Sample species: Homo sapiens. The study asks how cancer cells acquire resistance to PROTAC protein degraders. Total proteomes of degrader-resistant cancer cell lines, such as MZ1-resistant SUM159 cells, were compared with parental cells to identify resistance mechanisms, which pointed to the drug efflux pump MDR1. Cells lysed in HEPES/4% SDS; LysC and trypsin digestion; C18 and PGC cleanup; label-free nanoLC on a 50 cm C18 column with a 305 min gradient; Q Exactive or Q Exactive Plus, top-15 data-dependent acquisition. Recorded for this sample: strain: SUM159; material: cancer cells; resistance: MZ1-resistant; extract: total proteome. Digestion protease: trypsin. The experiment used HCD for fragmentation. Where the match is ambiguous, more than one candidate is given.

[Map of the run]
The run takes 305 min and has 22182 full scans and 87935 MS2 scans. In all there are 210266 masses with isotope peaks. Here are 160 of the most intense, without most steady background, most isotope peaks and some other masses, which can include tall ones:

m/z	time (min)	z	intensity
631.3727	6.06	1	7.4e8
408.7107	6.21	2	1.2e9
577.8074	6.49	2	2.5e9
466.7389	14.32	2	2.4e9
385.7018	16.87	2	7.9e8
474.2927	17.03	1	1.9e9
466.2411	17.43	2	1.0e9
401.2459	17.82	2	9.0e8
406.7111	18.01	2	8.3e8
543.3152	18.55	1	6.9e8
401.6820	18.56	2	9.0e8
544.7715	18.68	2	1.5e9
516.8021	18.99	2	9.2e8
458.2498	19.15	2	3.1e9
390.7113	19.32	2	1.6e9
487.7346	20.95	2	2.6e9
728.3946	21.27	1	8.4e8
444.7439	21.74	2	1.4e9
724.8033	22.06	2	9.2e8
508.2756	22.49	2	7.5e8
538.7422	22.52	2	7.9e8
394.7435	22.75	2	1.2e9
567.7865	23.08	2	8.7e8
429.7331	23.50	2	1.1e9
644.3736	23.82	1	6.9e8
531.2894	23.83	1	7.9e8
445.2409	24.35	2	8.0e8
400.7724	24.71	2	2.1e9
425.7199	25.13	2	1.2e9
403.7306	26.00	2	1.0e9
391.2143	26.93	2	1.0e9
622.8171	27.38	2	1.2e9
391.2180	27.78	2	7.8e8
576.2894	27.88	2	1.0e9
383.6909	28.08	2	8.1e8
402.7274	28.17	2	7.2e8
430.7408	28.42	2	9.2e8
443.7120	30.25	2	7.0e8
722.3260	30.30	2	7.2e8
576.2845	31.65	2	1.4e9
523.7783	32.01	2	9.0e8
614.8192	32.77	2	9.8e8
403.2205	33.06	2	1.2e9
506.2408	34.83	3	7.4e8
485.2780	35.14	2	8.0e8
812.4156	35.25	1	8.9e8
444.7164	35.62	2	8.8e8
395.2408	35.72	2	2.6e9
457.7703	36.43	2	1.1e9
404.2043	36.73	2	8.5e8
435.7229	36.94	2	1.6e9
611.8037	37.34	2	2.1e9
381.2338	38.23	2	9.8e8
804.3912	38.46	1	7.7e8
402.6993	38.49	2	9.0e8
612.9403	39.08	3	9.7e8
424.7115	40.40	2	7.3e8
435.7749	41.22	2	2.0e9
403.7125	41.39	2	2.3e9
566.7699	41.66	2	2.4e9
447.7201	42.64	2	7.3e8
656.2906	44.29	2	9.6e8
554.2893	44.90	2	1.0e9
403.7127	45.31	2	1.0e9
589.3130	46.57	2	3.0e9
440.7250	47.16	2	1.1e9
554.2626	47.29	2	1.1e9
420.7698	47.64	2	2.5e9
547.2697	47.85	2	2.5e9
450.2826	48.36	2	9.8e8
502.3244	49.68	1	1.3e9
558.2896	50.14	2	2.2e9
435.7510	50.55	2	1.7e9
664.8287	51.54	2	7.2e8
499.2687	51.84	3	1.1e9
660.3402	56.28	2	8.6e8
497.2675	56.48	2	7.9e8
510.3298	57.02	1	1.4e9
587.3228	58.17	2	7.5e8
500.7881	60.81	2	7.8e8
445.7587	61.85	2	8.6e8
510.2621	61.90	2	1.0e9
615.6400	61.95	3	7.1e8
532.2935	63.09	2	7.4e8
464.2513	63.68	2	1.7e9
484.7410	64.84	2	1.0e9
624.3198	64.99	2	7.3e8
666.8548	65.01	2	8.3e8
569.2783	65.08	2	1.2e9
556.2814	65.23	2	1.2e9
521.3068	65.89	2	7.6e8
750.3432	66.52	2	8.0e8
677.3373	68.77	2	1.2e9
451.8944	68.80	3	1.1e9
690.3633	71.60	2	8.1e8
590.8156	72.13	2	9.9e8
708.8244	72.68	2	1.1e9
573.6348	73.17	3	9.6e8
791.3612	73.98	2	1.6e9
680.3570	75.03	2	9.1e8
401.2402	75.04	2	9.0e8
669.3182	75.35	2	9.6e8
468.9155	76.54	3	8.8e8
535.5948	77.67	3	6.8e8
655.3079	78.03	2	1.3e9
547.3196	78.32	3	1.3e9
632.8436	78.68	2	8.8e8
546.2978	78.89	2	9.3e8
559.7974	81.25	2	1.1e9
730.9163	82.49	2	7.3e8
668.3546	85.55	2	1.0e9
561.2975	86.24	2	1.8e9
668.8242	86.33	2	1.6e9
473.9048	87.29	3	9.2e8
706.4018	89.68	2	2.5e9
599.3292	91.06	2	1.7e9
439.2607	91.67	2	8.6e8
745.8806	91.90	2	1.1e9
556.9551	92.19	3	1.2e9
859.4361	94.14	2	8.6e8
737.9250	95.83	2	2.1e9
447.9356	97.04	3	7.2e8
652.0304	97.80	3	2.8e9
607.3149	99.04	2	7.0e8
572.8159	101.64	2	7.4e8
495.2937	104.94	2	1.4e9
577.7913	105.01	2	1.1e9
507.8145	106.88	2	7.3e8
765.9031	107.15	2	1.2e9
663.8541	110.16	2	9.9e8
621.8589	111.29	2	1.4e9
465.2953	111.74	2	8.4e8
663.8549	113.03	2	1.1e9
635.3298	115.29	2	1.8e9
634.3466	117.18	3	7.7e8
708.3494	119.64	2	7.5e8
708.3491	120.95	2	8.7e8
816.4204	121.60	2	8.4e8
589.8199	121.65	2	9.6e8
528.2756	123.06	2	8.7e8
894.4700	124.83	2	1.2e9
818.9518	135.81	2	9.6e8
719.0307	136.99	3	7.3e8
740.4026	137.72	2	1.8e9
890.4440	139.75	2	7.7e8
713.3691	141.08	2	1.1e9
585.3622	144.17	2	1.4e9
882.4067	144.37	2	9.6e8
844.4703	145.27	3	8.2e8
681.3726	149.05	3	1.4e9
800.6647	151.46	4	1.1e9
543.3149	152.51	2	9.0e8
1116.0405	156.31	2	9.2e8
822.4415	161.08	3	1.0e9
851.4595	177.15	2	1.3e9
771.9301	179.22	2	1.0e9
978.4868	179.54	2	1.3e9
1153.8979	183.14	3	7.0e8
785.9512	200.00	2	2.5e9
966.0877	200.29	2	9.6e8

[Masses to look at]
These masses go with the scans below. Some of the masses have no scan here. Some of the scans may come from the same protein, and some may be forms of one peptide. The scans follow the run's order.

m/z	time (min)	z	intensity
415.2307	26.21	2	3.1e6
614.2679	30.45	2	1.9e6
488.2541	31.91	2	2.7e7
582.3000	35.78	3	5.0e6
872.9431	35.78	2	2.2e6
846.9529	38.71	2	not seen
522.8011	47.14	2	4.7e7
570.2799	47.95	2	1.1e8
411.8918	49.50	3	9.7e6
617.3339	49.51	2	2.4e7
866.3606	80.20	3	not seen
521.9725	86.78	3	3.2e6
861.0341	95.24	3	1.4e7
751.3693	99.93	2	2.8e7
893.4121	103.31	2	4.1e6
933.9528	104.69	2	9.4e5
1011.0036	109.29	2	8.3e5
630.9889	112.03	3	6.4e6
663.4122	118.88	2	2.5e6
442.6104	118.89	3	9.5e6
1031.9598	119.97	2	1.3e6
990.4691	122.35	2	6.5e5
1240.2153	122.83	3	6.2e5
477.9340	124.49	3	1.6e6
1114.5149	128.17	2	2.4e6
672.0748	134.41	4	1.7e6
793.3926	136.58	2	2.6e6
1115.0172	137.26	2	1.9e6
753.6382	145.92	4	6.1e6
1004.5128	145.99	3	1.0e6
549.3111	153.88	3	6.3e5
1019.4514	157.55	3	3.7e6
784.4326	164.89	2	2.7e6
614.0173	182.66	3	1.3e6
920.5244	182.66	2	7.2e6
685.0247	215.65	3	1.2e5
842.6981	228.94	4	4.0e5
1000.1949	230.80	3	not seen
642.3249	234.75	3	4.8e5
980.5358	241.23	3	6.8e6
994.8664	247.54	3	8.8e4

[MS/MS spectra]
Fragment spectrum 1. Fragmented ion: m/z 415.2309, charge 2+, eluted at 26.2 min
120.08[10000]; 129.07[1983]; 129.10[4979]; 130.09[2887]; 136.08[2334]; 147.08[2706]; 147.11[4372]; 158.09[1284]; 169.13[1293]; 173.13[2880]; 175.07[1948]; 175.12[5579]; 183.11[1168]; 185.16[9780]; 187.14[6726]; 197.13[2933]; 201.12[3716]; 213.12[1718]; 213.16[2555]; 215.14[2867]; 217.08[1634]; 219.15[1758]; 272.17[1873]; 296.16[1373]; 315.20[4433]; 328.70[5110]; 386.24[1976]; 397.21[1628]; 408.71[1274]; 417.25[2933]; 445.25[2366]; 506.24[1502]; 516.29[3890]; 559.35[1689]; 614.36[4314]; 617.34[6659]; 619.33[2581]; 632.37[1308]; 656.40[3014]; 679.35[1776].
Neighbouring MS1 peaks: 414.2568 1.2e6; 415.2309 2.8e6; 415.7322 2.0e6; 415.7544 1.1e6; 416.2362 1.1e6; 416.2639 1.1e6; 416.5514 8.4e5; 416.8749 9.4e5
Interpreted peaks: 175.12 (y1), 445.25 (y4), 516.29 (y5), 617.34 (y6), 213.12 (b2), 158.09 (y1-NH3), 296.16 (b3-H2O)
Candidate sequences:
- [+42.0106]-AVTAQAAR, probability 99%
Protein: Phosphomannomutase 1 (PMM1, Q92871)

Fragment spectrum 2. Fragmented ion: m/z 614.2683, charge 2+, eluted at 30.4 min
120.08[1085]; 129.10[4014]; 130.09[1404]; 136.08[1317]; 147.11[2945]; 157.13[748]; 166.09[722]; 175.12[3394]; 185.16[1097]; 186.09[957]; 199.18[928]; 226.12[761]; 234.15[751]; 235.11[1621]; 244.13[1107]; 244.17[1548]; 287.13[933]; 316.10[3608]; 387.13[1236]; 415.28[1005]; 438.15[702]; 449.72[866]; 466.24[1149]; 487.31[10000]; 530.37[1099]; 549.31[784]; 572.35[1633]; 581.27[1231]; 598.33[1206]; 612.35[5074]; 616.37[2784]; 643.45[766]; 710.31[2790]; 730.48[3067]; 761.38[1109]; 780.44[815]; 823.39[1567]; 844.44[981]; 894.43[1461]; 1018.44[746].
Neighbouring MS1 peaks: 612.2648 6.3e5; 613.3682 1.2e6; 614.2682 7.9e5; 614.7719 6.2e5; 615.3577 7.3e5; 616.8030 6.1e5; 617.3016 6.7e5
Interpreted peaks: 175.12 (y1), 466.24 (y3), 581.27 (y4), 710.31 (y5), 823.39 (y6), 894.43 (y7), 316.10 (b3-H2O), 387.13 (b4-H2O), 136.08 (imm. Y)
Candidate sequences:
- EGM[+15.9949]ALEDYQR, probability 99%
Protein: mRNA export factor GLE1 (GLE1, Q53GS7)

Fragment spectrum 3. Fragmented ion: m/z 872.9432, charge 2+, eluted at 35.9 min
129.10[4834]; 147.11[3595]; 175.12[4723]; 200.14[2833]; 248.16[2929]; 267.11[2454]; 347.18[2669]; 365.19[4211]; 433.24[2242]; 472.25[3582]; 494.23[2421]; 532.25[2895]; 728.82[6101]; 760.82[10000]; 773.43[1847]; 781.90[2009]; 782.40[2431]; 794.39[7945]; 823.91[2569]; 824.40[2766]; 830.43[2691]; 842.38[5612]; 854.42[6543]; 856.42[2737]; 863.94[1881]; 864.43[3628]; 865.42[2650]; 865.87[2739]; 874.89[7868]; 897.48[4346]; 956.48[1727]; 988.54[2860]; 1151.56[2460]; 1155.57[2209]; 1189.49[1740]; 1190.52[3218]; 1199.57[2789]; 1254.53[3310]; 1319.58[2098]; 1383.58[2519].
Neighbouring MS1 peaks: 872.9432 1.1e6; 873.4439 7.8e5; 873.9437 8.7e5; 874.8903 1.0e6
Interpreted peaks: 147.11 (y1), 248.16 (y2), 433.24 (y4), 956.48 (b9), 1199.57 (b11), 129.10 (y1-H2O), 863.94 (precursor-H2O^2), 864.43 (precursor-NH3^2)
Candidate sequences:
- AAQTAERLDQDINATK, probability 90%
Protein: Cdc42-interacting protein 4 (TRIP10, Q15642)

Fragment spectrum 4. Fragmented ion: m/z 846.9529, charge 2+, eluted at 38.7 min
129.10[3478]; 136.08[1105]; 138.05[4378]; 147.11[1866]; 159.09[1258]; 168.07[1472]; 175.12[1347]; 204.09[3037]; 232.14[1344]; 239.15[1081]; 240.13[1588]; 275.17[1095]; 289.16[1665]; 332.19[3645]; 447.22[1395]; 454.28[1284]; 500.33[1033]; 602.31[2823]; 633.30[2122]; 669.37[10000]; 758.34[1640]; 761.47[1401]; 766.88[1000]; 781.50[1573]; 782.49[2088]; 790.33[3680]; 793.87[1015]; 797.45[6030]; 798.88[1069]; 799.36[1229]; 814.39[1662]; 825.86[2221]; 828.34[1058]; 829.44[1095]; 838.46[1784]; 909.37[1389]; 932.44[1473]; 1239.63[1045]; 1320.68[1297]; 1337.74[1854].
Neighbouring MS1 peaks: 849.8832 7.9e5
Interpreted peaks: 147.11 (y1), 275.17 (y3), 932.44 (y11), 1239.63 (y14), 454.28 (b4), 761.47 (b7), 129.10 (y1-H2O)
Candidate sequences:
- LPSRPPLPGSGGSQSGAK, probability 60%
- something unlisted, probability 40%
Protein: Protein phosphatase methylesterase 1 (PPME1, Q9Y570), if the peptide is right

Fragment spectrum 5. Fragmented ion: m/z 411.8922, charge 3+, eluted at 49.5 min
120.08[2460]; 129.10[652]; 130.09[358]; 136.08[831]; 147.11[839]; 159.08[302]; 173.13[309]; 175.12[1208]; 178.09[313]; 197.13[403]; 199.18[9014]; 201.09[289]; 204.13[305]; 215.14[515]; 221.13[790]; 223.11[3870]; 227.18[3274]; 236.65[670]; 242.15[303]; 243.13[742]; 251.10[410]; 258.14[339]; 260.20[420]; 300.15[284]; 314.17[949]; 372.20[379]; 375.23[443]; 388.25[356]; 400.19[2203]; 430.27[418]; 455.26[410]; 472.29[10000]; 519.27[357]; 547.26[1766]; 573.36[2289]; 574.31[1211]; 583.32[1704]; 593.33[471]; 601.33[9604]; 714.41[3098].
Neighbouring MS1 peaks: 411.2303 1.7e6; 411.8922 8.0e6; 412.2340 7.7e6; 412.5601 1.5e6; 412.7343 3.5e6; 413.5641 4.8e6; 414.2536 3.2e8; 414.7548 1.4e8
Interpreted peaks: 147.11 (y1), 388.25 (y3), 400.19 (b3), 547.26 (b4), 129.10 (y1-H2O), 130.09 (y1-NH3), 258.14 (y2-NH3), 372.20 (a3), 519.27 (a4), 120.08 (imm. F)
Candidate sequences:
- RNEFLGELQK, probability 98%
Protein: Septin-11 (SEPTIN11, Q9NVA2) (or a close relative)

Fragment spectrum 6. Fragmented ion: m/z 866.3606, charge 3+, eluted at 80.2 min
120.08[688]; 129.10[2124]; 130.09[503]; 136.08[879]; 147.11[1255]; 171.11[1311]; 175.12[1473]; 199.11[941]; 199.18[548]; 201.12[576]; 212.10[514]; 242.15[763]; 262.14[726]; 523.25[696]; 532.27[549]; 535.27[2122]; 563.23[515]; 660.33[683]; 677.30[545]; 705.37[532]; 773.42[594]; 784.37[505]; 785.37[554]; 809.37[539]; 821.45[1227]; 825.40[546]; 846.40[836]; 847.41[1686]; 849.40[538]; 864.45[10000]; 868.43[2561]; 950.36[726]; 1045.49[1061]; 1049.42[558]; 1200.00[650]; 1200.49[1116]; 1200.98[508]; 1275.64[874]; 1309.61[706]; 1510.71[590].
Interpreted peaks: 147.11 (y1), 262.14 (y2), 563.23 (y5), 950.36 (y8), 1049.42 (y9), 1200.00 (y21^2), 199.11 (b2), 129.10 (y1-H2O), 130.09 (y1-NH3), 171.11 (a2), 120.08 (imm. F)
Candidate sequences:
- PTGDFDSKPSW[+15.9949]ADQVEEEGEDDK, probability 35%
- something unlisted, probability 65%
Protein: Eukaryotic translation initiation factor 3 subunit G (EIF3G, O75821), if the peptide is right

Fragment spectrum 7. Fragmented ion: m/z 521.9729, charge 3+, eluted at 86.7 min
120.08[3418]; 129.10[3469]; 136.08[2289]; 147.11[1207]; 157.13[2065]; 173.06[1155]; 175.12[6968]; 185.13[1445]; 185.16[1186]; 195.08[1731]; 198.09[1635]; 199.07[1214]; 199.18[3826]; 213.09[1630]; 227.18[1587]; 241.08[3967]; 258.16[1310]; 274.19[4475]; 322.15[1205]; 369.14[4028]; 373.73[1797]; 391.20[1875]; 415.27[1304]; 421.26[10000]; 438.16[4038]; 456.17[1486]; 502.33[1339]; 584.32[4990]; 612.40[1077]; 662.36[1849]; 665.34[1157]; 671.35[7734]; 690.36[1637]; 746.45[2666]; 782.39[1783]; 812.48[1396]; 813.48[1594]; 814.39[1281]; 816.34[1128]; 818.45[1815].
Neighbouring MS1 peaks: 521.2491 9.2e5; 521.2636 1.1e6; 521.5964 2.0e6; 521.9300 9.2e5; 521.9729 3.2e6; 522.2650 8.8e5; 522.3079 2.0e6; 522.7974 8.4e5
Interpreted peaks: 175.12 (y1), 502.33 (y4), 746.45 (y6), 373.73 (y6^2), 241.08 (b2), 690.36 (b6), 818.45 (b7), 258.16 (y2-H2O), 213.09 (a2), 662.36 (a6), 120.08 (imm. F)
Candidate sequences:
- [-17.0265]-QERPPVKPFILTR, probability 90%
Protein: Immunoglobulin-binding protein 1 (IGBP1, P78318)

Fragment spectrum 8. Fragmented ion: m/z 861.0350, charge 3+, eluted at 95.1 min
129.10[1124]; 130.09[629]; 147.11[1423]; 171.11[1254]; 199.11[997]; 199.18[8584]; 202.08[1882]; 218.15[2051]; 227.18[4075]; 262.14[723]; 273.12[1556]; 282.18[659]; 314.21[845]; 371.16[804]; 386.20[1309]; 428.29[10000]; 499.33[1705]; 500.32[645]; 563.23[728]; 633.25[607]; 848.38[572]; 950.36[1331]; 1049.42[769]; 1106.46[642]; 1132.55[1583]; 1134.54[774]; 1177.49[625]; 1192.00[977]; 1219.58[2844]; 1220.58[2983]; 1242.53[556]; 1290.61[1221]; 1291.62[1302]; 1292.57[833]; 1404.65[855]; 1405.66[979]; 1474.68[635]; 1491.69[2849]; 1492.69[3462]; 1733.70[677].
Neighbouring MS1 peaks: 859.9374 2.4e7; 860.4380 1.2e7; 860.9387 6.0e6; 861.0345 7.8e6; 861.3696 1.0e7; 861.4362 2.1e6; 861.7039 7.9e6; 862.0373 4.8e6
Interpreted peaks: 147.11 (y1), 262.14 (y2), 563.23 (y5), 950.36 (y8), 1049.42 (y9), 1177.49 (y10), 1733.70 (y15), 1192.00 (y21^2), 1242.53 (y22^2), 199.11 (b2), 371.16 (b4), 633.25 (b6), 848.38 (b8), 129.10 (y1-H2O), 130.09 (y1-NH3), 171.11 (a2)
Candidate sequences:
- PTGDFDSKPSWADQVEEEGEDDK, probability 99%
Protein: Eukaryotic translation initiation factor 3 subunit G (EIF3G, O75821)

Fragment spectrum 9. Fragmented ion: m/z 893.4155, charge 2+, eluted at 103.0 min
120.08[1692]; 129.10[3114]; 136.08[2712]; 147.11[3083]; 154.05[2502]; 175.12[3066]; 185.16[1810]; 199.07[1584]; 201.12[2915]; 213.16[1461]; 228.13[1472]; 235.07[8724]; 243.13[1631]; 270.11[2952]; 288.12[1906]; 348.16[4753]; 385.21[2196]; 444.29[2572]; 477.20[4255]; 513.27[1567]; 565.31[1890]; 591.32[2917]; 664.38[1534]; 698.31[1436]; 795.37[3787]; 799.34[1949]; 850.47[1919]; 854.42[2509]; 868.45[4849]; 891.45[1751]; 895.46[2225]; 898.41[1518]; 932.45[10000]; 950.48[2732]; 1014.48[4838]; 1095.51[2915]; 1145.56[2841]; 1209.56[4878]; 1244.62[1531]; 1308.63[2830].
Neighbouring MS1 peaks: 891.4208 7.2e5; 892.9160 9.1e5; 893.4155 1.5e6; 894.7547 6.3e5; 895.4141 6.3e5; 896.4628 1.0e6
Interpreted peaks: 175.12 (y1), 565.31 (y4), 664.38 (y5), 136.08 (imm. Y)
Candidate sequences:
- NNC[+57.0215]TTSEDSLVLYNR, probability 50%
- something unlisted, probability 50%
Protein: Bifunctional glutamate/proline--tRNA ligase (EPRS1, P07814), if the peptide is right

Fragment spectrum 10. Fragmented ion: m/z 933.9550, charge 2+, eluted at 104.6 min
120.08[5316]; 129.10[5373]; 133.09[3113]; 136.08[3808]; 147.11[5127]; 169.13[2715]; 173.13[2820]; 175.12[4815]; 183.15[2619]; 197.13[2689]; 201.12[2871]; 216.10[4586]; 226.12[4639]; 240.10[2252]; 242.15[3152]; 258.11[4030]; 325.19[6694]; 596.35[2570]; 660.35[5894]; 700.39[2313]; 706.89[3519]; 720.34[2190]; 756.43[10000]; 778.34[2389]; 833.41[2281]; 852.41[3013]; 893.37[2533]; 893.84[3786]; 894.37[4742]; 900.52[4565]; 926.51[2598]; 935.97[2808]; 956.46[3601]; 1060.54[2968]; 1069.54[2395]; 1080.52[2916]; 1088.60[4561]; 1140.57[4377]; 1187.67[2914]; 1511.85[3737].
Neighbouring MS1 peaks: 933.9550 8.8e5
Interpreted peaks: 175.12 (y1), 660.35 (y5), 1060.54 (y9), 596.35 (y5-CH4SO), 258.11 (b3-H2O)
Candidate sequences:
- SSTVSEDVEATVPM[+15.9949]LQR with an M+2 precursor, probability 60%
- something unlisted, probability 40%
Protein: Volume-regulated anion channel subunit LRRC8A (LRRC8A, Q8IWT6), if the peptide is right

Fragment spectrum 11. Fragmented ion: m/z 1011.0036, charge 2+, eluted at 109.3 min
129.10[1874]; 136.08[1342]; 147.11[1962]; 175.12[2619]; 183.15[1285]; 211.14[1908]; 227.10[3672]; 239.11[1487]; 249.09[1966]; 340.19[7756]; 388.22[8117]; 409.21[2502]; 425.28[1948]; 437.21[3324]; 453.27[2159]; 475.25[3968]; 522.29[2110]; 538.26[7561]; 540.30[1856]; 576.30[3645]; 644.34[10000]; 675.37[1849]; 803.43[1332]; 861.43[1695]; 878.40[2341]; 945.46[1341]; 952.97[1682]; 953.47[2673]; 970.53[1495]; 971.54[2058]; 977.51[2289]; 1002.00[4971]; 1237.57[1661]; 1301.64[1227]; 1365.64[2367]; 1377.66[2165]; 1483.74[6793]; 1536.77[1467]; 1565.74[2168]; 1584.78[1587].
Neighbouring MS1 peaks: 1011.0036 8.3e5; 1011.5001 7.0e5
Interpreted peaks: 175.12 (y1), 644.34 (y6), 1483.74 (y14), 1584.78 (y15), 861.43 (y16^2), 437.21 (b4), 538.26 (b5), 1377.66 (b13), 1002.00 (precursor-H2O^2)
Candidate sequences:
- DLAHTPSQLEGLDPATEAR, probability 90%
Protein: Cyclin-K (CCNK, O75909)
Likely interfering peptide: IPEISIQDM[+15.9949]TAQVTSPSGK/2 at m/z 1009.51, with 147.11 (y1), 211.14 (b2), 340.19 (b3), 388.22 (y4), 453.27 (b4), 475.25 (y5), 540.30 (b5), 576.30 (y6), 675.37 (y7), 803.43 (y8), 1237.57 (y12), 1365.64 (y13), 1565.74 (y15)

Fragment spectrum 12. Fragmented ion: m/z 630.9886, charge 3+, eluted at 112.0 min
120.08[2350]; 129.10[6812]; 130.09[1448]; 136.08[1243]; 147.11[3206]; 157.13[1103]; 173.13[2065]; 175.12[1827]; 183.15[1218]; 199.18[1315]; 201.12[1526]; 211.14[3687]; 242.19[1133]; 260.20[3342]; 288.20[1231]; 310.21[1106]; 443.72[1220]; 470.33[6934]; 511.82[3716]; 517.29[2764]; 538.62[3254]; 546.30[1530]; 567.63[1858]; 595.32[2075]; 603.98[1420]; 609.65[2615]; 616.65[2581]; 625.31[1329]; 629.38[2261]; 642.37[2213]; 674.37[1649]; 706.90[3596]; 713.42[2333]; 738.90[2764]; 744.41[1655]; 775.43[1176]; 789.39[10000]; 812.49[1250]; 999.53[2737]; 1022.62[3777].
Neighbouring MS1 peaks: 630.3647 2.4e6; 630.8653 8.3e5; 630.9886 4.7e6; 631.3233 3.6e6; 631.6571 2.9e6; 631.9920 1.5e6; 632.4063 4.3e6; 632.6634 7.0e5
Interpreted peaks: 175.12 (y1), 674.37 (y12^2), 738.90 (y13^2), 538.62 (y14^3), 567.63 (y15^3), 642.37 (y12-CH4SO^2), 706.90 (y13-CH4SO^2), 609.65 (precursor-CH4SO^3), 625.31 (precursor-NH3^3), 120.08 (imm. F)
Candidate sequences:
- [+43.0058]-FSHEEIAM[+15.9949]ATVTALRR, probability 30%
- something unlisted, probability 70%
Protein: Fructose-bisphosphate aldolase A (ALDOA, P04075), if the peptide is right

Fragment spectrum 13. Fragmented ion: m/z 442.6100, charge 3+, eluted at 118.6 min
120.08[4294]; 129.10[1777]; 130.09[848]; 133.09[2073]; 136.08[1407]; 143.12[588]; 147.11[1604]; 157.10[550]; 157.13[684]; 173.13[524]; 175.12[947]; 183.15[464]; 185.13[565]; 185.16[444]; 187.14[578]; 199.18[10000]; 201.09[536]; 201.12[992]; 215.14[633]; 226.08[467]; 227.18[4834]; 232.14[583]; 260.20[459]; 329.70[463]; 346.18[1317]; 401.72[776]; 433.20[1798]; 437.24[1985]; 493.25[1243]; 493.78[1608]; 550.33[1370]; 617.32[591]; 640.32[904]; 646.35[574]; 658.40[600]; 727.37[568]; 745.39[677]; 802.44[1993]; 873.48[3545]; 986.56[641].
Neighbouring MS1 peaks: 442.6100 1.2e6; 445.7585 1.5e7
Interpreted peaks: 147.11 (y1), 646.35 (y5), 802.44 (y7), 401.72 (y7^2), 873.48 (y8), 437.24 (y8^2), 986.56 (y9), 493.78 (y9^2), 550.33 (y10^2), 227.18 (b2), 129.10 (y1-H2O), 130.09 (y1-NH3), 199.18 (a2), 157.10 (int. GV), 157.13 (int. LA-CO), 185.13 (int. LA)
Candidate sequences:
- LLLLAGVDRLDK, probability 99%
Protein: Protein phosphatase methylesterase 1 (PPME1, Q9Y570)

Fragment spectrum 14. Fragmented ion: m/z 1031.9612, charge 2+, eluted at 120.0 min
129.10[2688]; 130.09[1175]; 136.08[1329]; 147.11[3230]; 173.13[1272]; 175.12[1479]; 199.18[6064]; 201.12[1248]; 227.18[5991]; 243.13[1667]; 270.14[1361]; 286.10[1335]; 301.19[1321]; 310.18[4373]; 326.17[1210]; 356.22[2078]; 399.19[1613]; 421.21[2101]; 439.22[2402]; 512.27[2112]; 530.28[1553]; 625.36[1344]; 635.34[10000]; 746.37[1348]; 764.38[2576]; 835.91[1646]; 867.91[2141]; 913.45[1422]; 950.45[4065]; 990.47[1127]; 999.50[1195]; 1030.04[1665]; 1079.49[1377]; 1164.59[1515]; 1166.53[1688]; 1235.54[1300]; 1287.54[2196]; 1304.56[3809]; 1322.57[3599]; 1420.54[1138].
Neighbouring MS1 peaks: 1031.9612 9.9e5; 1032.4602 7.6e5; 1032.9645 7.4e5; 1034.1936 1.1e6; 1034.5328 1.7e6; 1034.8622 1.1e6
Interpreted peaks: 147.11 (y1), 310.18 (y2), 439.22 (y3), 635.34 (y5), 764.38 (y6), 950.45 (y8), 1079.49 (y9), 1166.53 (y10), 1420.54 (y12), 227.18 (b2), 356.22 (b3), 530.28 (b5), 129.10 (y1-H2O), 130.09 (y1-NH3), 421.21 (y3-H2O), 746.37 (y6-H2O), 1235.54 (y11-H3PO4), 1322.57 (y12-H3PO4), 512.27 (b5-H2O), 625.36 (b6-H2O), 199.18 (a2), 173.13 (int. SL-CO), 201.12 (int. SL), 243.13 (int. LE), 326.17 (int. EPV), 136.08 (imm. Y)
Candidate sequences:
- LLESSLSS[+79.9663]SEGEEPVEYK, probability 80%
- LLESSLS[+79.9663]SSEGEEPVEYK, probability 15%
Protein: Integrin alpha-5 (ITGA5, P08648)

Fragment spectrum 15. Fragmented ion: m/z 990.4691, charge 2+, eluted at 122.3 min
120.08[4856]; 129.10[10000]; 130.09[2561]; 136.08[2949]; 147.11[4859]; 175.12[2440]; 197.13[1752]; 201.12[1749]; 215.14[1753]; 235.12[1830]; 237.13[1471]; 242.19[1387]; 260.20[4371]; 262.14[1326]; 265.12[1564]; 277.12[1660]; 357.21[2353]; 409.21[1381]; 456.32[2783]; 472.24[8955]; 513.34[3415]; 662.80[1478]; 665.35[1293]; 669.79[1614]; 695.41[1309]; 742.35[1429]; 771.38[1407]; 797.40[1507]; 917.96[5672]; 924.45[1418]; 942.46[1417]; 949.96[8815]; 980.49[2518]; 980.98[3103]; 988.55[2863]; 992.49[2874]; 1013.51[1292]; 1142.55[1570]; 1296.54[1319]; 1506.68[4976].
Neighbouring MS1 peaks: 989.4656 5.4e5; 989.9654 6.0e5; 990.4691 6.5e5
Interpreted peaks: 147.11 (y1), 260.20 (y2), 665.35 (y5), 1296.54 (y10), 1506.68 (y12), 242.19 (b2), 357.21 (b3), 472.24 (b4), 797.40 (b7), 129.10 (y1-H2O), 130.09 (y1-NH3), 120.08 (imm. F)
Candidate sequences:
- KIDDPIDEEEEFEELK with an M+2 precursor, probability 99%
Protein: PH-interacting protein (PHIP, Q8WWQ0)

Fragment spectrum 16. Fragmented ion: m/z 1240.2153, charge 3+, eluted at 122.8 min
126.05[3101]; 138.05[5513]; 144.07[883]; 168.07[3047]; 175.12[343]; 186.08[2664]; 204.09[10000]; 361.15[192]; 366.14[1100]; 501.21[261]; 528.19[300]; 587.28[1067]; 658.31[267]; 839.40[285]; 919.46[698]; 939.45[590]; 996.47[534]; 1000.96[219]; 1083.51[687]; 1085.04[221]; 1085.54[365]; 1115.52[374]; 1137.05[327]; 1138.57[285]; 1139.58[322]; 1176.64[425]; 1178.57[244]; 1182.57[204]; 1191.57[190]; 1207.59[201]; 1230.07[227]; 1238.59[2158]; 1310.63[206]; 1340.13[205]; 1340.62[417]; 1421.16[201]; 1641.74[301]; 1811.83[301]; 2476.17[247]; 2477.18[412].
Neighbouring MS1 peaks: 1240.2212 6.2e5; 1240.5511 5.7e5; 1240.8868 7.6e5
Interpreted peaks: none
Candidate sequences: unassigned

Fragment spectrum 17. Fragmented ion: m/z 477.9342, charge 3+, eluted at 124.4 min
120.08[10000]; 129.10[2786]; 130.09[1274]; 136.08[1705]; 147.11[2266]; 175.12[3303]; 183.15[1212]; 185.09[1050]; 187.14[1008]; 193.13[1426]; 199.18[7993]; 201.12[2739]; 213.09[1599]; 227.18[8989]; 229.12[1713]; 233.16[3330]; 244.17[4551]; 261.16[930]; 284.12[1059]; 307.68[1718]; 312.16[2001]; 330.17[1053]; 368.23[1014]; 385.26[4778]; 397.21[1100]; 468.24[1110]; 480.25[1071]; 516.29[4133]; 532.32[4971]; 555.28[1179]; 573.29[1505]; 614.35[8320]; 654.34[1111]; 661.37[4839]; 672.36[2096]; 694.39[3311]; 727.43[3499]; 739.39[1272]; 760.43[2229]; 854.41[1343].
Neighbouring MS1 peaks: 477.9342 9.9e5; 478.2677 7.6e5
Interpreted peaks: 175.12 (y1), 385.26 (y3), 193.13 (y3^2), 532.32 (y4), 661.37 (y5), 760.43 (y6), 573.29 (b5), 672.36 (b6), 368.23 (y3-NH3), 555.28 (b5-H2O), 654.34 (b6-H2O), 312.16 (int. LDT-H2O), 330.17 (int. LDT), 120.08 (imm. F)
Candidate sequences:
- DKLDTVVEFPIR, probability 98%
Protein: Ubiquitin carboxyl-terminal hydrolase 4 (USP4, Q13107)

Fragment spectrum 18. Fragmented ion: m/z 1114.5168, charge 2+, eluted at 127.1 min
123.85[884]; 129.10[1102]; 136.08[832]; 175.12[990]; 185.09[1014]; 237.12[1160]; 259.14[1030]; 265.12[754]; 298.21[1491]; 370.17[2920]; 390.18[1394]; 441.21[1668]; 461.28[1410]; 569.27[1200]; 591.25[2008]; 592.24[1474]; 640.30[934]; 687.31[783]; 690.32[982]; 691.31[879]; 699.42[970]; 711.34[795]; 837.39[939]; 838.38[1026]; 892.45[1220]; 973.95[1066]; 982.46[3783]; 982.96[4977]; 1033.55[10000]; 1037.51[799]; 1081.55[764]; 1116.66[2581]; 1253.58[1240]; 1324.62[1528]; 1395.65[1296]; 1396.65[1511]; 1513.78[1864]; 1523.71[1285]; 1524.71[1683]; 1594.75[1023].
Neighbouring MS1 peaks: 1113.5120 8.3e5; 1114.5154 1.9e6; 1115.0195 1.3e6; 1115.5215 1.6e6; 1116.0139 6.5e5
Interpreted peaks: 390.18 (y3), 591.25 (y5), 690.32 (y6), 837.39 (y7), 1037.51 (y9), 1253.58 (y11), 1324.62 (y12), 1395.65 (y13), 1523.71 (y15), 1594.75 (y16), 982.46 (y20^2), 265.12 (b2), 973.95 (y20-NH3^2), 687.31 (b7-H2O), 237.12 (a2), 370.17 (int. PSGQ), 441.21 (int. PSGQA), 136.08 (imm. Y), 982.96 (y20^2 isotope), 1396.65 (y13 isotope), 1524.71 (y15 isotope)
Candidate sequences:
- YTPSGQAGAAASESLFVSNHAY, probability 99%
Protein: Fructose-bisphosphate aldolase A (ALDOA, P04075)

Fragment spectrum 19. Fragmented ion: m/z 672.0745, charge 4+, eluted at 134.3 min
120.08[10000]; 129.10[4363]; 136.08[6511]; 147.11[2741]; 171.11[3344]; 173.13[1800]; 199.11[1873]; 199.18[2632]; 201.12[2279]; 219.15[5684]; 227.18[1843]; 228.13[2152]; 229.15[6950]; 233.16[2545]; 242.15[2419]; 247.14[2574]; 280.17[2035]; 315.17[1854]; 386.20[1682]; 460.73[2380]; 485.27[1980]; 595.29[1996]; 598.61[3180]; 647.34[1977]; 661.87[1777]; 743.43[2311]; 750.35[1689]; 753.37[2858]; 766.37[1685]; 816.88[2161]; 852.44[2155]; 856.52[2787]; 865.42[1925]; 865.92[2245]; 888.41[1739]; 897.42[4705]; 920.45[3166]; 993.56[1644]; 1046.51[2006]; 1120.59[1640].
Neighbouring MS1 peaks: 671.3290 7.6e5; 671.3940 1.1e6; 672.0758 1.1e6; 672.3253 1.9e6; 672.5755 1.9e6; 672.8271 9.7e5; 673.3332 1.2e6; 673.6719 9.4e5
Interpreted peaks: 147.11 (y1), 1046.51 (y7), 897.42 (y14^2), 598.61 (y14^3), 247.14 (b2), 595.29 (b6), 129.10 (y1-H2O), 865.42 (y14-CH4SO^2), 888.41 (y14-H2O^2), 219.15 (a2), 120.08 (imm. F), 136.08 (imm. Y), 865.92 (y14-CH4SO^2 isotope)
Candidate sequences:
- VFGAGYPSLPTM[+15.9949]TVSDWYEQHRK, probability 60%
- something unlisted, probability 40%
Protein: Immunoglobulin-binding protein 1 (IGBP1, P78318), if the peptide is right

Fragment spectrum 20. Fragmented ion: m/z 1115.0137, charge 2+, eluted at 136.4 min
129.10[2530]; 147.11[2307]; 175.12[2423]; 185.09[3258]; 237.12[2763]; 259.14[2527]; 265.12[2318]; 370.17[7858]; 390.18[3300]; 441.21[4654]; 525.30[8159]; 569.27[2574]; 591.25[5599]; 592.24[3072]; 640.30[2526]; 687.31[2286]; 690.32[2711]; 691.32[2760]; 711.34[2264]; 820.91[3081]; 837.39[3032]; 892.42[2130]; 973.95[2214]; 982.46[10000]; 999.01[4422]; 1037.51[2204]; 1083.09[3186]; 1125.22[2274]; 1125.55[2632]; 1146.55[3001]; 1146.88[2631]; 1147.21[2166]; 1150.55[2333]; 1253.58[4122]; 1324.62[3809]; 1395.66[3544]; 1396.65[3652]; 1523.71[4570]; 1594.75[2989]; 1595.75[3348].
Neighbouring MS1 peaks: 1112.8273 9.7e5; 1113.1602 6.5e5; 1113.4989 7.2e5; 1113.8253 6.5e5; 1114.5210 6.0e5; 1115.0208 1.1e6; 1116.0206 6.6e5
Interpreted peaks: 390.18 (y3), 591.25 (y5), 690.32 (y6), 837.39 (y7), 1037.51 (y9), 1253.58 (y11), 1324.62 (y12), 1395.66 (y13), 1523.71 (y15), 1594.75 (y16), 982.46 (y20^2), 265.12 (b2), 973.95 (y20-NH3^2), 687.31 (b7-H2O), 237.12 (a2), 185.09 (int. PS), 370.17 (int. PSGQ), 441.21 (int. PSGQA), 1396.65 (y13 isotope), 1595.75 (y16 isotope)
Candidate sequences:
- YTPSGQAGAAASESLFVSNHAY with an M+1 precursor, probability 90%
Protein: Fructose-bisphosphate aldolase A (ALDOA, P04075)

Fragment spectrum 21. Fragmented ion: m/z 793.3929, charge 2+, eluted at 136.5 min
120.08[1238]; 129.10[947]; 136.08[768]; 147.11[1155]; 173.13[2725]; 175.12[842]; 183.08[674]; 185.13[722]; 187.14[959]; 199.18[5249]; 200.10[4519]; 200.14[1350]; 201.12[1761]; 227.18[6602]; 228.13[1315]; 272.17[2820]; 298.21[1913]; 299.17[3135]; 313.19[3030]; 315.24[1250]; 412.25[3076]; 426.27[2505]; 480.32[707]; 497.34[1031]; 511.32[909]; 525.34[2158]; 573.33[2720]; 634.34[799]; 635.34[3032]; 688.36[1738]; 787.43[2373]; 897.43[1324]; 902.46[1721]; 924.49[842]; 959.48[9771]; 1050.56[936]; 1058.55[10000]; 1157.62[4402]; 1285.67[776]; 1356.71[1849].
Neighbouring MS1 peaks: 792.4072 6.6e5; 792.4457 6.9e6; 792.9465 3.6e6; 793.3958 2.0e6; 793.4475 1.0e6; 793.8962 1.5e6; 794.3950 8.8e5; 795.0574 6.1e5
Interpreted peaks: 147.11 (y1), 635.34 (y5), 897.43 (y7), 201.12 (b2), 129.10 (y1-H2O), 173.13 (a2), 120.08 (imm. F), 136.08 (imm. Y)
Candidate sequences:
- SLSSNSIFDPDYIK, probability 90%
Protein: Rho GTPase-activating protein 29 (ARHGAP29, Q52LW3)
Likely interfering peptide: ILAQVVGDVDTSLPR/2 at m/z 791.94, with 175.12 (y1), 227.18 (b2), 272.17 (y2), 298.21 (b3), 426.27 (b4), 525.34 (b5), 573.33 (y5), 688.36 (y6), 787.43 (y7), 902.46 (y8), 959.48 (y9), 1058.55 (y10), 1157.62 (y11), 1285.67 (y12), 1356.71 (y13)

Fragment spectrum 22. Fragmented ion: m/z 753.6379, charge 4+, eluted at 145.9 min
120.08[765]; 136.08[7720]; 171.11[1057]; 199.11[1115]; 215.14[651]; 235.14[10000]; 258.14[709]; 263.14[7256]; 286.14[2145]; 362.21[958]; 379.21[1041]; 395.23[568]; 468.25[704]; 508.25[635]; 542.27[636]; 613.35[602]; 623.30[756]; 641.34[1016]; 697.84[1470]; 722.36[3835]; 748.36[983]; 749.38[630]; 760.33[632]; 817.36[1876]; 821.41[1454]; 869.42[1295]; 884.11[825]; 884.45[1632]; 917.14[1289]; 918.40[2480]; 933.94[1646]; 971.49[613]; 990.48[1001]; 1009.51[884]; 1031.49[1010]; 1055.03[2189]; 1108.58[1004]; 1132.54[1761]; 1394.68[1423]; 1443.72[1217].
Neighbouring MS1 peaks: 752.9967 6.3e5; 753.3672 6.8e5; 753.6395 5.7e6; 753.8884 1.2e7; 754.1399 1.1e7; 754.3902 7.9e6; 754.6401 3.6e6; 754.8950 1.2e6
Interpreted peaks: 379.21 (y3), 508.25 (y4), 760.33 (y6), 817.36 (y7), 918.40 (y8), 1031.49 (y9), 1132.54 (y10), 1443.72 (y13), 722.36 (y13^2), 821.41 (y15^2), 1055.03 (y20^2), 749.38 (y21^3), 884.11 (y24^3), 917.14 (y25^3), 971.49 (y26^3), 263.14 (b2), 362.21 (b3), 235.14 (a2), 171.11 (int. GI), 199.11 (int. PT), 215.14 (int. TL), 468.25 (int. PAGIE), 542.27 (int. YLQH), 120.08 (imm. F), 136.08 (imm. Y), 884.45 (y24^3 isotope)
Candidate sequences:
- VYVYLQHPAGIEPTPTLTLTGHDEFGR, probability 99%
Protein: Integrin alpha-5 (ITGA5, P08648)

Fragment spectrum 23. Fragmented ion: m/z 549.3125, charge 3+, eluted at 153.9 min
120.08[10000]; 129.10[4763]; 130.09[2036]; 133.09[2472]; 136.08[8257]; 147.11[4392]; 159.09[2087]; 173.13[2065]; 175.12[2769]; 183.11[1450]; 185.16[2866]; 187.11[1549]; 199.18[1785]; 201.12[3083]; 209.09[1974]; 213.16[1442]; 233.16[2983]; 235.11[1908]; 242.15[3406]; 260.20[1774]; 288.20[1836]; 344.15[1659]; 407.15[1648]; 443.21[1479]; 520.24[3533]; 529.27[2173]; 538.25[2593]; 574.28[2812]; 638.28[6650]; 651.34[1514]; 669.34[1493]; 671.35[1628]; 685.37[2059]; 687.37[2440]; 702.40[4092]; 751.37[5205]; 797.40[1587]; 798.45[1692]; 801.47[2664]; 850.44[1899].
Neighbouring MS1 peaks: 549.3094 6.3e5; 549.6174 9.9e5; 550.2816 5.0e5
Interpreted peaks: 147.11 (y1), 260.20 (y2), 702.40 (y6), 801.47 (y7), 129.10 (y1-H2O), 130.09 (y1-NH3), 685.37 (y6-NH3), 233.16 (a2), 344.15 (int. VDE), 443.21 (int. VDEV), 120.08 (imm. F)
Candidate sequences:
- IFQTLNGAVDEVVLK, probability 90%
Protein: Procollagen-lysine,2-oxoglutarate 5-dioxygenase 2 (PLOD2, O00469)
Likely interfering peptide: EPESILQVLSQM[+15.9949]EK/3 at m/z 549.62, with 638.28 (y5), 669.34 (b6), 751.37 (y6), 797.40 (b7), 850.44 (y7)

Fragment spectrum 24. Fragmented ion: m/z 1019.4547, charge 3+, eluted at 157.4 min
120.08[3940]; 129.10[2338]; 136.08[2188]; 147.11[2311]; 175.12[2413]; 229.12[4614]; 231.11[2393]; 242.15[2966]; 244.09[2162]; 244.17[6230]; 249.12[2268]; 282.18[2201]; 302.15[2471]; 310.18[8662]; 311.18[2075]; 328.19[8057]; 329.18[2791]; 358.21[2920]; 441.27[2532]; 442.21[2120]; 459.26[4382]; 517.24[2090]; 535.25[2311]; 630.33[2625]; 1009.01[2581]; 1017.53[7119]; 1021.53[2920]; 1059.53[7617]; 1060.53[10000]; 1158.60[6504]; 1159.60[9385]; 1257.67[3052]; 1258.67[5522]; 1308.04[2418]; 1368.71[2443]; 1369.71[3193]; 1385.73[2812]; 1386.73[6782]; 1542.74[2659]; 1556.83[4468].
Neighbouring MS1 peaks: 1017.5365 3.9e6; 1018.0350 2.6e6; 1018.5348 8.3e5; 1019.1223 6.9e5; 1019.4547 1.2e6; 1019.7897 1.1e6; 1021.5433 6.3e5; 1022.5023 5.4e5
Interpreted peaks: none
Candidate sequences: unknown

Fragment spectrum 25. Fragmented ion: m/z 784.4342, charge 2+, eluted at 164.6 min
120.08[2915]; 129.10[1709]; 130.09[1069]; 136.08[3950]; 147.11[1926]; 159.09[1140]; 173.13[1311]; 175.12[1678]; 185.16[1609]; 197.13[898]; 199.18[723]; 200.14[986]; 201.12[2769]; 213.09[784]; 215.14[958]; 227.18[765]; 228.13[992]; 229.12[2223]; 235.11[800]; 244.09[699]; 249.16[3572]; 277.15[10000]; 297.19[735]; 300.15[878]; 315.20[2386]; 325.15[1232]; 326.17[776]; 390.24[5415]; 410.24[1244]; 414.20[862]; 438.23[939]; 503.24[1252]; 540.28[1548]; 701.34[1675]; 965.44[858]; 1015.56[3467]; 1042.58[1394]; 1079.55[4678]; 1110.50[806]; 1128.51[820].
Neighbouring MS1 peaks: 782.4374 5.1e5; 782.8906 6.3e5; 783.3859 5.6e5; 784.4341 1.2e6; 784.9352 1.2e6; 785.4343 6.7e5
Interpreted peaks: 147.11 (y1), 1079.55 (y10), 540.28 (y10^2), 277.15 (b2), 390.24 (b3), 129.10 (y1-H2O), 130.09 (y1-NH3), 1015.56 (y10-CH4SO), 1042.58 (b10-H2O), 249.16 (a2), 197.13 (int. VP), 199.18 (int. LL-CO), 215.14 (int. LT), 227.18 (int. LL), 120.08 (imm. F), 136.08 (imm. Y)
Candidate sequences:
- YLLVPAFQGALTM[+15.9949]K, probability 90%
Protein: Immunoglobulin-binding protein 1 (IGBP1, P78318)

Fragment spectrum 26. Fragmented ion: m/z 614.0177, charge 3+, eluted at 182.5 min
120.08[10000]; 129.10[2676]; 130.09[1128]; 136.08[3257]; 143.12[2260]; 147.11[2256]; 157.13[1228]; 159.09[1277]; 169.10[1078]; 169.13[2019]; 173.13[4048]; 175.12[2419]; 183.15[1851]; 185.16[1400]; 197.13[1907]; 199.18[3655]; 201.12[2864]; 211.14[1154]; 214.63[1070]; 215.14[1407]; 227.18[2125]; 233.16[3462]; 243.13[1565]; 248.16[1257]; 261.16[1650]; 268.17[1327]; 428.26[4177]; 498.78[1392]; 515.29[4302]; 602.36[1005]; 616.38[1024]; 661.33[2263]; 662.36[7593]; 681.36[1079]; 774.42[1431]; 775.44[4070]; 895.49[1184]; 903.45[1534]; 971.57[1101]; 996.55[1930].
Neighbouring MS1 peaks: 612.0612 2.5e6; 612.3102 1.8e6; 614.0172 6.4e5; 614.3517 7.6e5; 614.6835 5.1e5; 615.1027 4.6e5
Interpreted peaks: 175.12 (y1), 428.26 (y4), 214.63 (y4^2), 515.29 (y5), 662.36 (y6), 775.44 (y7), 971.57 (y9), 268.17 (b3), 143.12 (a2), 169.13 (int. PV-CO), 183.15 (int. LP-CO), 197.13 (int. PV), 211.14 (int. LP), 233.16 (int. LF-CO), 261.16 (int. LF), 120.08 (imm. F)
Candidate sequences:
- GLPLGSAVSSPVLFSPVGR, probability 90%
Protein: Nuclear pore complex protein Nup133 (NUP133, Q8WUM0)

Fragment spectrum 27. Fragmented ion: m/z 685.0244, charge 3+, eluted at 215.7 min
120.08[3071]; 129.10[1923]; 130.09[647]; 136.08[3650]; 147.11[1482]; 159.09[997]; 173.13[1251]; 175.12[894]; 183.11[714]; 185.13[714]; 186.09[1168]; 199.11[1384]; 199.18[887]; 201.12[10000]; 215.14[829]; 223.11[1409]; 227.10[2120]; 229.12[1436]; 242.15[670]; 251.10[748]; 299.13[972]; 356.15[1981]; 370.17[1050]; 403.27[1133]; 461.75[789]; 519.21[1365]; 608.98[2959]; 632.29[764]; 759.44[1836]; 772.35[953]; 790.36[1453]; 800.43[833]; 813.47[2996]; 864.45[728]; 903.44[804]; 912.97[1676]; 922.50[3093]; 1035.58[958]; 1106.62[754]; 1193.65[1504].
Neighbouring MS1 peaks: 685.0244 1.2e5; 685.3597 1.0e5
Interpreted peaks: 147.11 (y1), 403.27 (y4), 759.44 (y7), 922.50 (y8), 461.75 (y8^2), 1035.58 (y9), 1106.62 (y10), 1193.65 (y11), 864.45 (y15^2), 912.97 (y16^2), 608.98 (y16^3), 229.12 (b2), 129.10 (y1-H2O), 130.09 (y1-NH3), 201.12 (a2), 185.13 (int. AI), 199.11 (int. PE-CO), 227.10 (int. PE), 242.15 (int. IAG), 356.15 (int. PEE), 519.21 (int. PEEY), 632.29 (int. PEEYL), 136.08 (imm. Y)
Candidate sequences:
- DLPEEYLSAIYNEIAGKK, probability 99%
Protein: Brefeldin A-inhibited guanine nucleotide-exchange protein 1 (ARFGEF1, Q9Y6D6)

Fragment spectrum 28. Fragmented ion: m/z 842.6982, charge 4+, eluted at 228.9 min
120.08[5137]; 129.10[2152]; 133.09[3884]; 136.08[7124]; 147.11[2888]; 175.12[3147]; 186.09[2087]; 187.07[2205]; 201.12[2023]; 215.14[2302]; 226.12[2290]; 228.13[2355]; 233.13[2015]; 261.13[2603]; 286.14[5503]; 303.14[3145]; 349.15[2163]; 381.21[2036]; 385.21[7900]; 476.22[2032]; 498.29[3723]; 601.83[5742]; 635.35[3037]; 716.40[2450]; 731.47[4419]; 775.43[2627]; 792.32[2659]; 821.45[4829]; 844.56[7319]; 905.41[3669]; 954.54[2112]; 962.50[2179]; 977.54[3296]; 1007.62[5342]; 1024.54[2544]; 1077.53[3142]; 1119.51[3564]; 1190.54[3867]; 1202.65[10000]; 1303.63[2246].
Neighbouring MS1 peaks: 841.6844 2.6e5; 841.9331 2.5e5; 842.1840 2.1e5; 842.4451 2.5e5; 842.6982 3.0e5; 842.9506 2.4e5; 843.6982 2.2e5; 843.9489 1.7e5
Interpreted peaks: 175.12 (y1), 635.35 (y5), 821.45 (y7), 977.54 (y9), 1202.65 (y11), 601.83 (y11^2), 261.13 (b2), 476.22 (b4), 962.50 (b8), 1077.53 (b9), 233.13 (a2), 349.15 (int. GQY), 120.08 (imm. F), 136.08 (imm. Y)
Candidate sequences:
- M[+15.9949]LSQPYLLDPSITLGQYVQPQGVSVVDFVR with an M+2 precursor, probability 85%
- something unlisted, probability 15%
Protein: Elongation factor Ts, mitochondrial (TSFM, P43897)

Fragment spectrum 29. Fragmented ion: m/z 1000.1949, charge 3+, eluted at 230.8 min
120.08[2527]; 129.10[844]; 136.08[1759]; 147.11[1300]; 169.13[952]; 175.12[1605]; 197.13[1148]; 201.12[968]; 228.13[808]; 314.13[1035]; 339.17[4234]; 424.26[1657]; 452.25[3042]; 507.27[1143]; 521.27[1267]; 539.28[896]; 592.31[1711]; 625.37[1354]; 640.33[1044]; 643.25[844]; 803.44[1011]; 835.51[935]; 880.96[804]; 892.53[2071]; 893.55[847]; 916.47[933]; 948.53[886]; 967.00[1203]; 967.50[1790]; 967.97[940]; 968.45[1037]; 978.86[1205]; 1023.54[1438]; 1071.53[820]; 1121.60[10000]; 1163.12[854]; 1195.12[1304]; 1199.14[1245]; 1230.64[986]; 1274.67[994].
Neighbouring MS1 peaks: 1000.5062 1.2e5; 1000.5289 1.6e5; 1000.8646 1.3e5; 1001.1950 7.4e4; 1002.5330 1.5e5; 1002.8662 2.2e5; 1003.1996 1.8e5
Interpreted peaks: 175.12 (y1), 880.96 (y14^2), 916.47 (y15^2), 967.00 (y16^2), 1023.54 (y17^2), 1121.60 (y19^2), 1195.12 (y20^2), 1230.64 (y21^2), 339.17 (b3), 452.25 (b4), 539.28 (b5), 1163.12 (y20-CH4SO^2), 521.27 (b5-H2O), 592.31 (b6-H2O), 197.13 (a2), 424.26 (a4), 978.86 (precursor-CH4SO^3), 201.12 (int. LS), 228.13 (int. LN), 136.08 (imm. Y), 967.50 (y16^2 isotope)
Candidate sequences:
- [-17.0265]-QLNLSAM[+15.9949]PVLTAPQLIGLYIC[+57.0215]EENRR, probability 90%
Protein: Nuclear pore complex protein Nup133 (NUP133, Q8WUM0)

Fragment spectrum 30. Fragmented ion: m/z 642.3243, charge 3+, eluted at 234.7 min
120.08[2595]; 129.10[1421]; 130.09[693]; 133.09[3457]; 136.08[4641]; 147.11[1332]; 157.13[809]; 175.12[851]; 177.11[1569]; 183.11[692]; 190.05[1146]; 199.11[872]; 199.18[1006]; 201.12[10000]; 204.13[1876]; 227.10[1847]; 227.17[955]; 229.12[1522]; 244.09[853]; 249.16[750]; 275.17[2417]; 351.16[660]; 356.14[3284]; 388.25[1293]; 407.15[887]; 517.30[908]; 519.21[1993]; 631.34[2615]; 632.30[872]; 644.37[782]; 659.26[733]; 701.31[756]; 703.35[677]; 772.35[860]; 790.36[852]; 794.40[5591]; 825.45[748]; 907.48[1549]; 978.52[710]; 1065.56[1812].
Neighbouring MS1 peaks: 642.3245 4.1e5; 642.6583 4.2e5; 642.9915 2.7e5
Compared with scan 27, this peptide measures about 128.10 Da lighter. Shared peaks include that scan's b2 and y1. Shifted by that mass: that scan's y4 to 275.17 (y3 here), y7 to 631.34 (y6 here), y8 to 794.40 (y7 here), y9 to 907.48 (y8 here), y10 to 978.52 (y9 here).
Interpreted peaks: 147.11 (y1), 204.13 (y2), 275.17 (y3), 388.25 (y4), 517.30 (y5), 631.34 (y6), 794.40 (y7), 907.48 (y8), 978.52 (y9), 1065.56 (y10), 229.12 (b2), 129.10 (y1-H2O), 130.09 (y1-NH3), 201.12 (a2), 199.11 (int. PE-CO), 227.10 (int. PE), 244.09 (int. NE), 356.14 (int. PEE), 407.15 (int. YNE), 519.21 (int. PEEY), 136.08 (imm. Y)
Candidate sequences:
- DLPEEYLSAIYNEIAGK, probability 99%
Protein: Brefeldin A-inhibited guanine nucleotide-exchange protein 1 (ARFGEF1, Q9Y6D6)

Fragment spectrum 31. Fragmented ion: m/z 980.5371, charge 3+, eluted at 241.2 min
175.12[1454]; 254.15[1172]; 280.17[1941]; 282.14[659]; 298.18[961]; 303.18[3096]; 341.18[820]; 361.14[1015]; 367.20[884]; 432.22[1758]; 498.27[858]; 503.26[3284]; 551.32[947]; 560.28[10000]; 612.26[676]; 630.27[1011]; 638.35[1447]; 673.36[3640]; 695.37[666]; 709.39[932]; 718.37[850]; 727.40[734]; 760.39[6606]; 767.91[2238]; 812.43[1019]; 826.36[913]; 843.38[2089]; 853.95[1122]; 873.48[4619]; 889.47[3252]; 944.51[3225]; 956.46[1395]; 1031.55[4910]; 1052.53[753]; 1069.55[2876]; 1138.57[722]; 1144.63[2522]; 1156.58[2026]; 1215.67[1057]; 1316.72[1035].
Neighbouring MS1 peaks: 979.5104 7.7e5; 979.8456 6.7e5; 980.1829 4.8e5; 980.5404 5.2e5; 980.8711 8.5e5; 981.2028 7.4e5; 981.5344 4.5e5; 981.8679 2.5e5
Interpreted peaks: 175.12 (y1), 303.18 (y2), 432.22 (y3), 503.26 (y4), 560.28 (y5), 673.36 (y6), 760.39 (y7), 873.48 (y8), 944.51 (y9), 1031.55 (y10), 1144.63 (y11), 1215.67 (y12), 1316.72 (y13), 361.14 (b4), 630.27 (b7), 843.38 (b9), 956.46 (b10), 1069.55 (b11), 1156.58 (b12), 612.26 (b7-H2O), 826.36 (b9-NH3), 1052.53 (b11-NH3), 1138.57 (b12-H2O), 280.17 (int. LSP-H2O), 298.18 (int. LSP)
Candidate sequences:
- SGESPTANVLLSPLSVATALSALSLGAEQR, probability 90%
Protein: Pigment epithelium-derived factor (SERPINF1, Q95121, Bos taurus), a common contaminant

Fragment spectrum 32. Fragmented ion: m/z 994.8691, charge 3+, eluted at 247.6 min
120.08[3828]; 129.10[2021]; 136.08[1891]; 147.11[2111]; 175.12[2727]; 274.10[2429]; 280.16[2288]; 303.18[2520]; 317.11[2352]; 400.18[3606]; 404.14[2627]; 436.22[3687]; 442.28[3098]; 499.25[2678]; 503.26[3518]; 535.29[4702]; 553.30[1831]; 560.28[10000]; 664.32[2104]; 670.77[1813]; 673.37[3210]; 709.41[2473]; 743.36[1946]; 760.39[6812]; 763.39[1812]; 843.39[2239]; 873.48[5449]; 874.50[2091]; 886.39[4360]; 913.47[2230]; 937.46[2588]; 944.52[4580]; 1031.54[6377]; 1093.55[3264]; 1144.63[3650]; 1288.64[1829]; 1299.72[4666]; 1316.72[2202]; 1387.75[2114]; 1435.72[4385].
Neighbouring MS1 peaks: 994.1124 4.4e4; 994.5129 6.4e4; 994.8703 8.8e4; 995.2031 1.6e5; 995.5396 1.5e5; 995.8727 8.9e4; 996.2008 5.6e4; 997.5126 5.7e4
Against scan 31, this peptide measures about 43.00 Da heavier. Shared peaks include that scan's y5, y6, y7, y8, y9, y10, y11 and y13. Shifted by that mass: that scan's b4 to 404.14, b9 to 886.39.
Interpreted peaks: 175.12 (y1), 303.18 (y2), 503.26 (y4), 560.28 (y5), 673.37 (y6), 760.39 (y7), 873.48 (y8), 944.52 (y9), 1031.54 (y10), 1144.63 (y11), 1316.72 (y13), 1387.75 (y14), 317.11 (b3), 404.14 (b4), 886.39 (b9), 274.10 (int. GES)
Candidate sequences:
- [+43.0058]-SGESPTANVLLSPLSVATALSALSLGAEQR, probability 80%
- something unlisted, probability 20%
Protein: Pigment epithelium-derived factor (SERPINF1, Q95121, Bos taurus), a common contaminant, if the peptide is right

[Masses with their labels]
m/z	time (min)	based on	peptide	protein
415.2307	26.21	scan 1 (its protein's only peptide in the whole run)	[+42.0106]-AVTAQAAR	PMM1 (rests on one peptide)
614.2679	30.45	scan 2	EGM[+15.9949]ALEDYQR	GLE1
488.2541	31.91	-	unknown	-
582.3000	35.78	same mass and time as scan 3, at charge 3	AAQTAERLDQDINATK	TRIP10
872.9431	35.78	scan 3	AAQTAERLDQDINATK	TRIP10
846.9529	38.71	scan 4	LPSRPPLPGSGGSQSGAK (uncertain)	PPME1, if the peptide is right
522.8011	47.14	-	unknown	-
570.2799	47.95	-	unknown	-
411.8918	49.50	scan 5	RNEFLGELQK	SEPTIN11 (or a close relative)
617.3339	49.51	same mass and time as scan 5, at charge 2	RNEFLGELQK	SEPTIN11 (or a close relative)
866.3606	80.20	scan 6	PTGDFDSKPSW[+15.9949]ADQVEEEGEDDK (only a guess)	EIF3G, if the peptide is right
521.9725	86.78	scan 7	[-17.0265]-QERPPVKPFILTR	IGBP1
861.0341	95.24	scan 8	PTGDFDSKPSWADQVEEEGEDDK	EIF3G
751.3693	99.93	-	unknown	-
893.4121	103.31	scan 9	NNC[+57.0215]TTSEDSLVLYNR (only a guess)	EPRS1, if the peptide is right
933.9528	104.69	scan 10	SSTVSEDVEATVPM[+15.9949]LQR with an M+2 precursor (uncertain)	LRRC8A, if the peptide is right
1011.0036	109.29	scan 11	DLAHTPSQLEGLDPATEAR	CCNK
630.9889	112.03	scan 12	[+43.0058]-FSHEEIAM[+15.9949]ATVTALRR (only a guess)	ALDOA, if the peptide is right
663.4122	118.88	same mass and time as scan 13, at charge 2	LLLLAGVDRLDK	PPME1
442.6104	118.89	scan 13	LLLLAGVDRLDK	PPME1
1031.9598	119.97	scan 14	LLESSLSS[+79.9663]SEGEEPVEYK (site uncertain)	ITGA5
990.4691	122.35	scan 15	KIDDPIDEEEEFEELK with an M+2 precursor	PHIP
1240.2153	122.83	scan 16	unknown	-
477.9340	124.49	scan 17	DKLDTVVEFPIR	USP4
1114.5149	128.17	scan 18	YTPSGQAGAAASESLFVSNHAY	ALDOA
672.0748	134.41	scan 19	VFGAGYPSLPTM[+15.9949]TVSDWYEQHRK (uncertain)	IGBP1, if the peptide is right
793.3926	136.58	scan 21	SLSSNSIFDPDYIK	ARHGAP29
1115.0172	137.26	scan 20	YTPSGQAGAAASESLFVSNHAY with an M+1 precursor	ALDOA
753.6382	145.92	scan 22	VYVYLQHPAGIEPTPTLTLTGHDEFGR	ITGA5
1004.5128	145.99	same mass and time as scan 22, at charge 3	VYVYLQHPAGIEPTPTLTLTGHDEFGR	ITGA5
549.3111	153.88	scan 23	IFQTLNGAVDEVVLK	PLOD2
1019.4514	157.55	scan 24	unknown	-
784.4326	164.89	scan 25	YLLVPAFQGALTM[+15.9949]K	IGBP1
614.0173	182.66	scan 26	GLPLGSAVSSPVLFSPVGR	NUP133
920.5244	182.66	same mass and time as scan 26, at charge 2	GLPLGSAVSSPVLFSPVGR	NUP133
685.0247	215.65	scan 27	DLPEEYLSAIYNEIAGKK	ARFGEF1
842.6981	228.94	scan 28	M[+15.9949]LSQPYLLDPSITLGQYVQPQGVSVVDFVR with an M+2 precursor	TSFM
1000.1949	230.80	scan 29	[-17.0265]-QLNLSAM[+15.9949]PVLTAPQLIGLYIC[+57.0215]EENRR	NUP133
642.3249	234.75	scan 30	DLPEEYLSAIYNEIAGK	ARFGEF1
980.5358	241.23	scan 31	SGESPTANVLLSPLSVATALSALSLGAEQR	SERPINF1 of Bos taurus, a contaminant
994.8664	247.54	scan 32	[+43.0058]-SGESPTANVLLSPLSVATALSALSLGAEQR (uncertain)	SERPINF1 of Bos taurus, a contaminant, if the peptide is right

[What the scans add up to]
- Scans 7 and 25: 2 peptides of Immunoglobulin-binding protein 1 (IGBP1, P78318). These scans cover residues 78-91 and 235-247 of its 339 residues. Scan 19 may belong here too.
- Scans 14 and 22: 2 peptides of Integrin alpha-5 (ITGA5, P08648). These scans cover residues 120-137 and 365-391 of its 1049 residues.
- Scans 26 and 29: 2 peptides of Nuclear pore complex protein Nup133 (NUP133, Q8WUM0). These scans cover residues 36-54 and 1017-1042 of its 1156 residues.
- Scans 27 and 30: 2 peptides of Brefeldin A-inhibited guanine nucleotide-exchange protein 1 (ARFGEF1, Q9Y6D6). These scans cover residues 864-881 of its 1849 residues.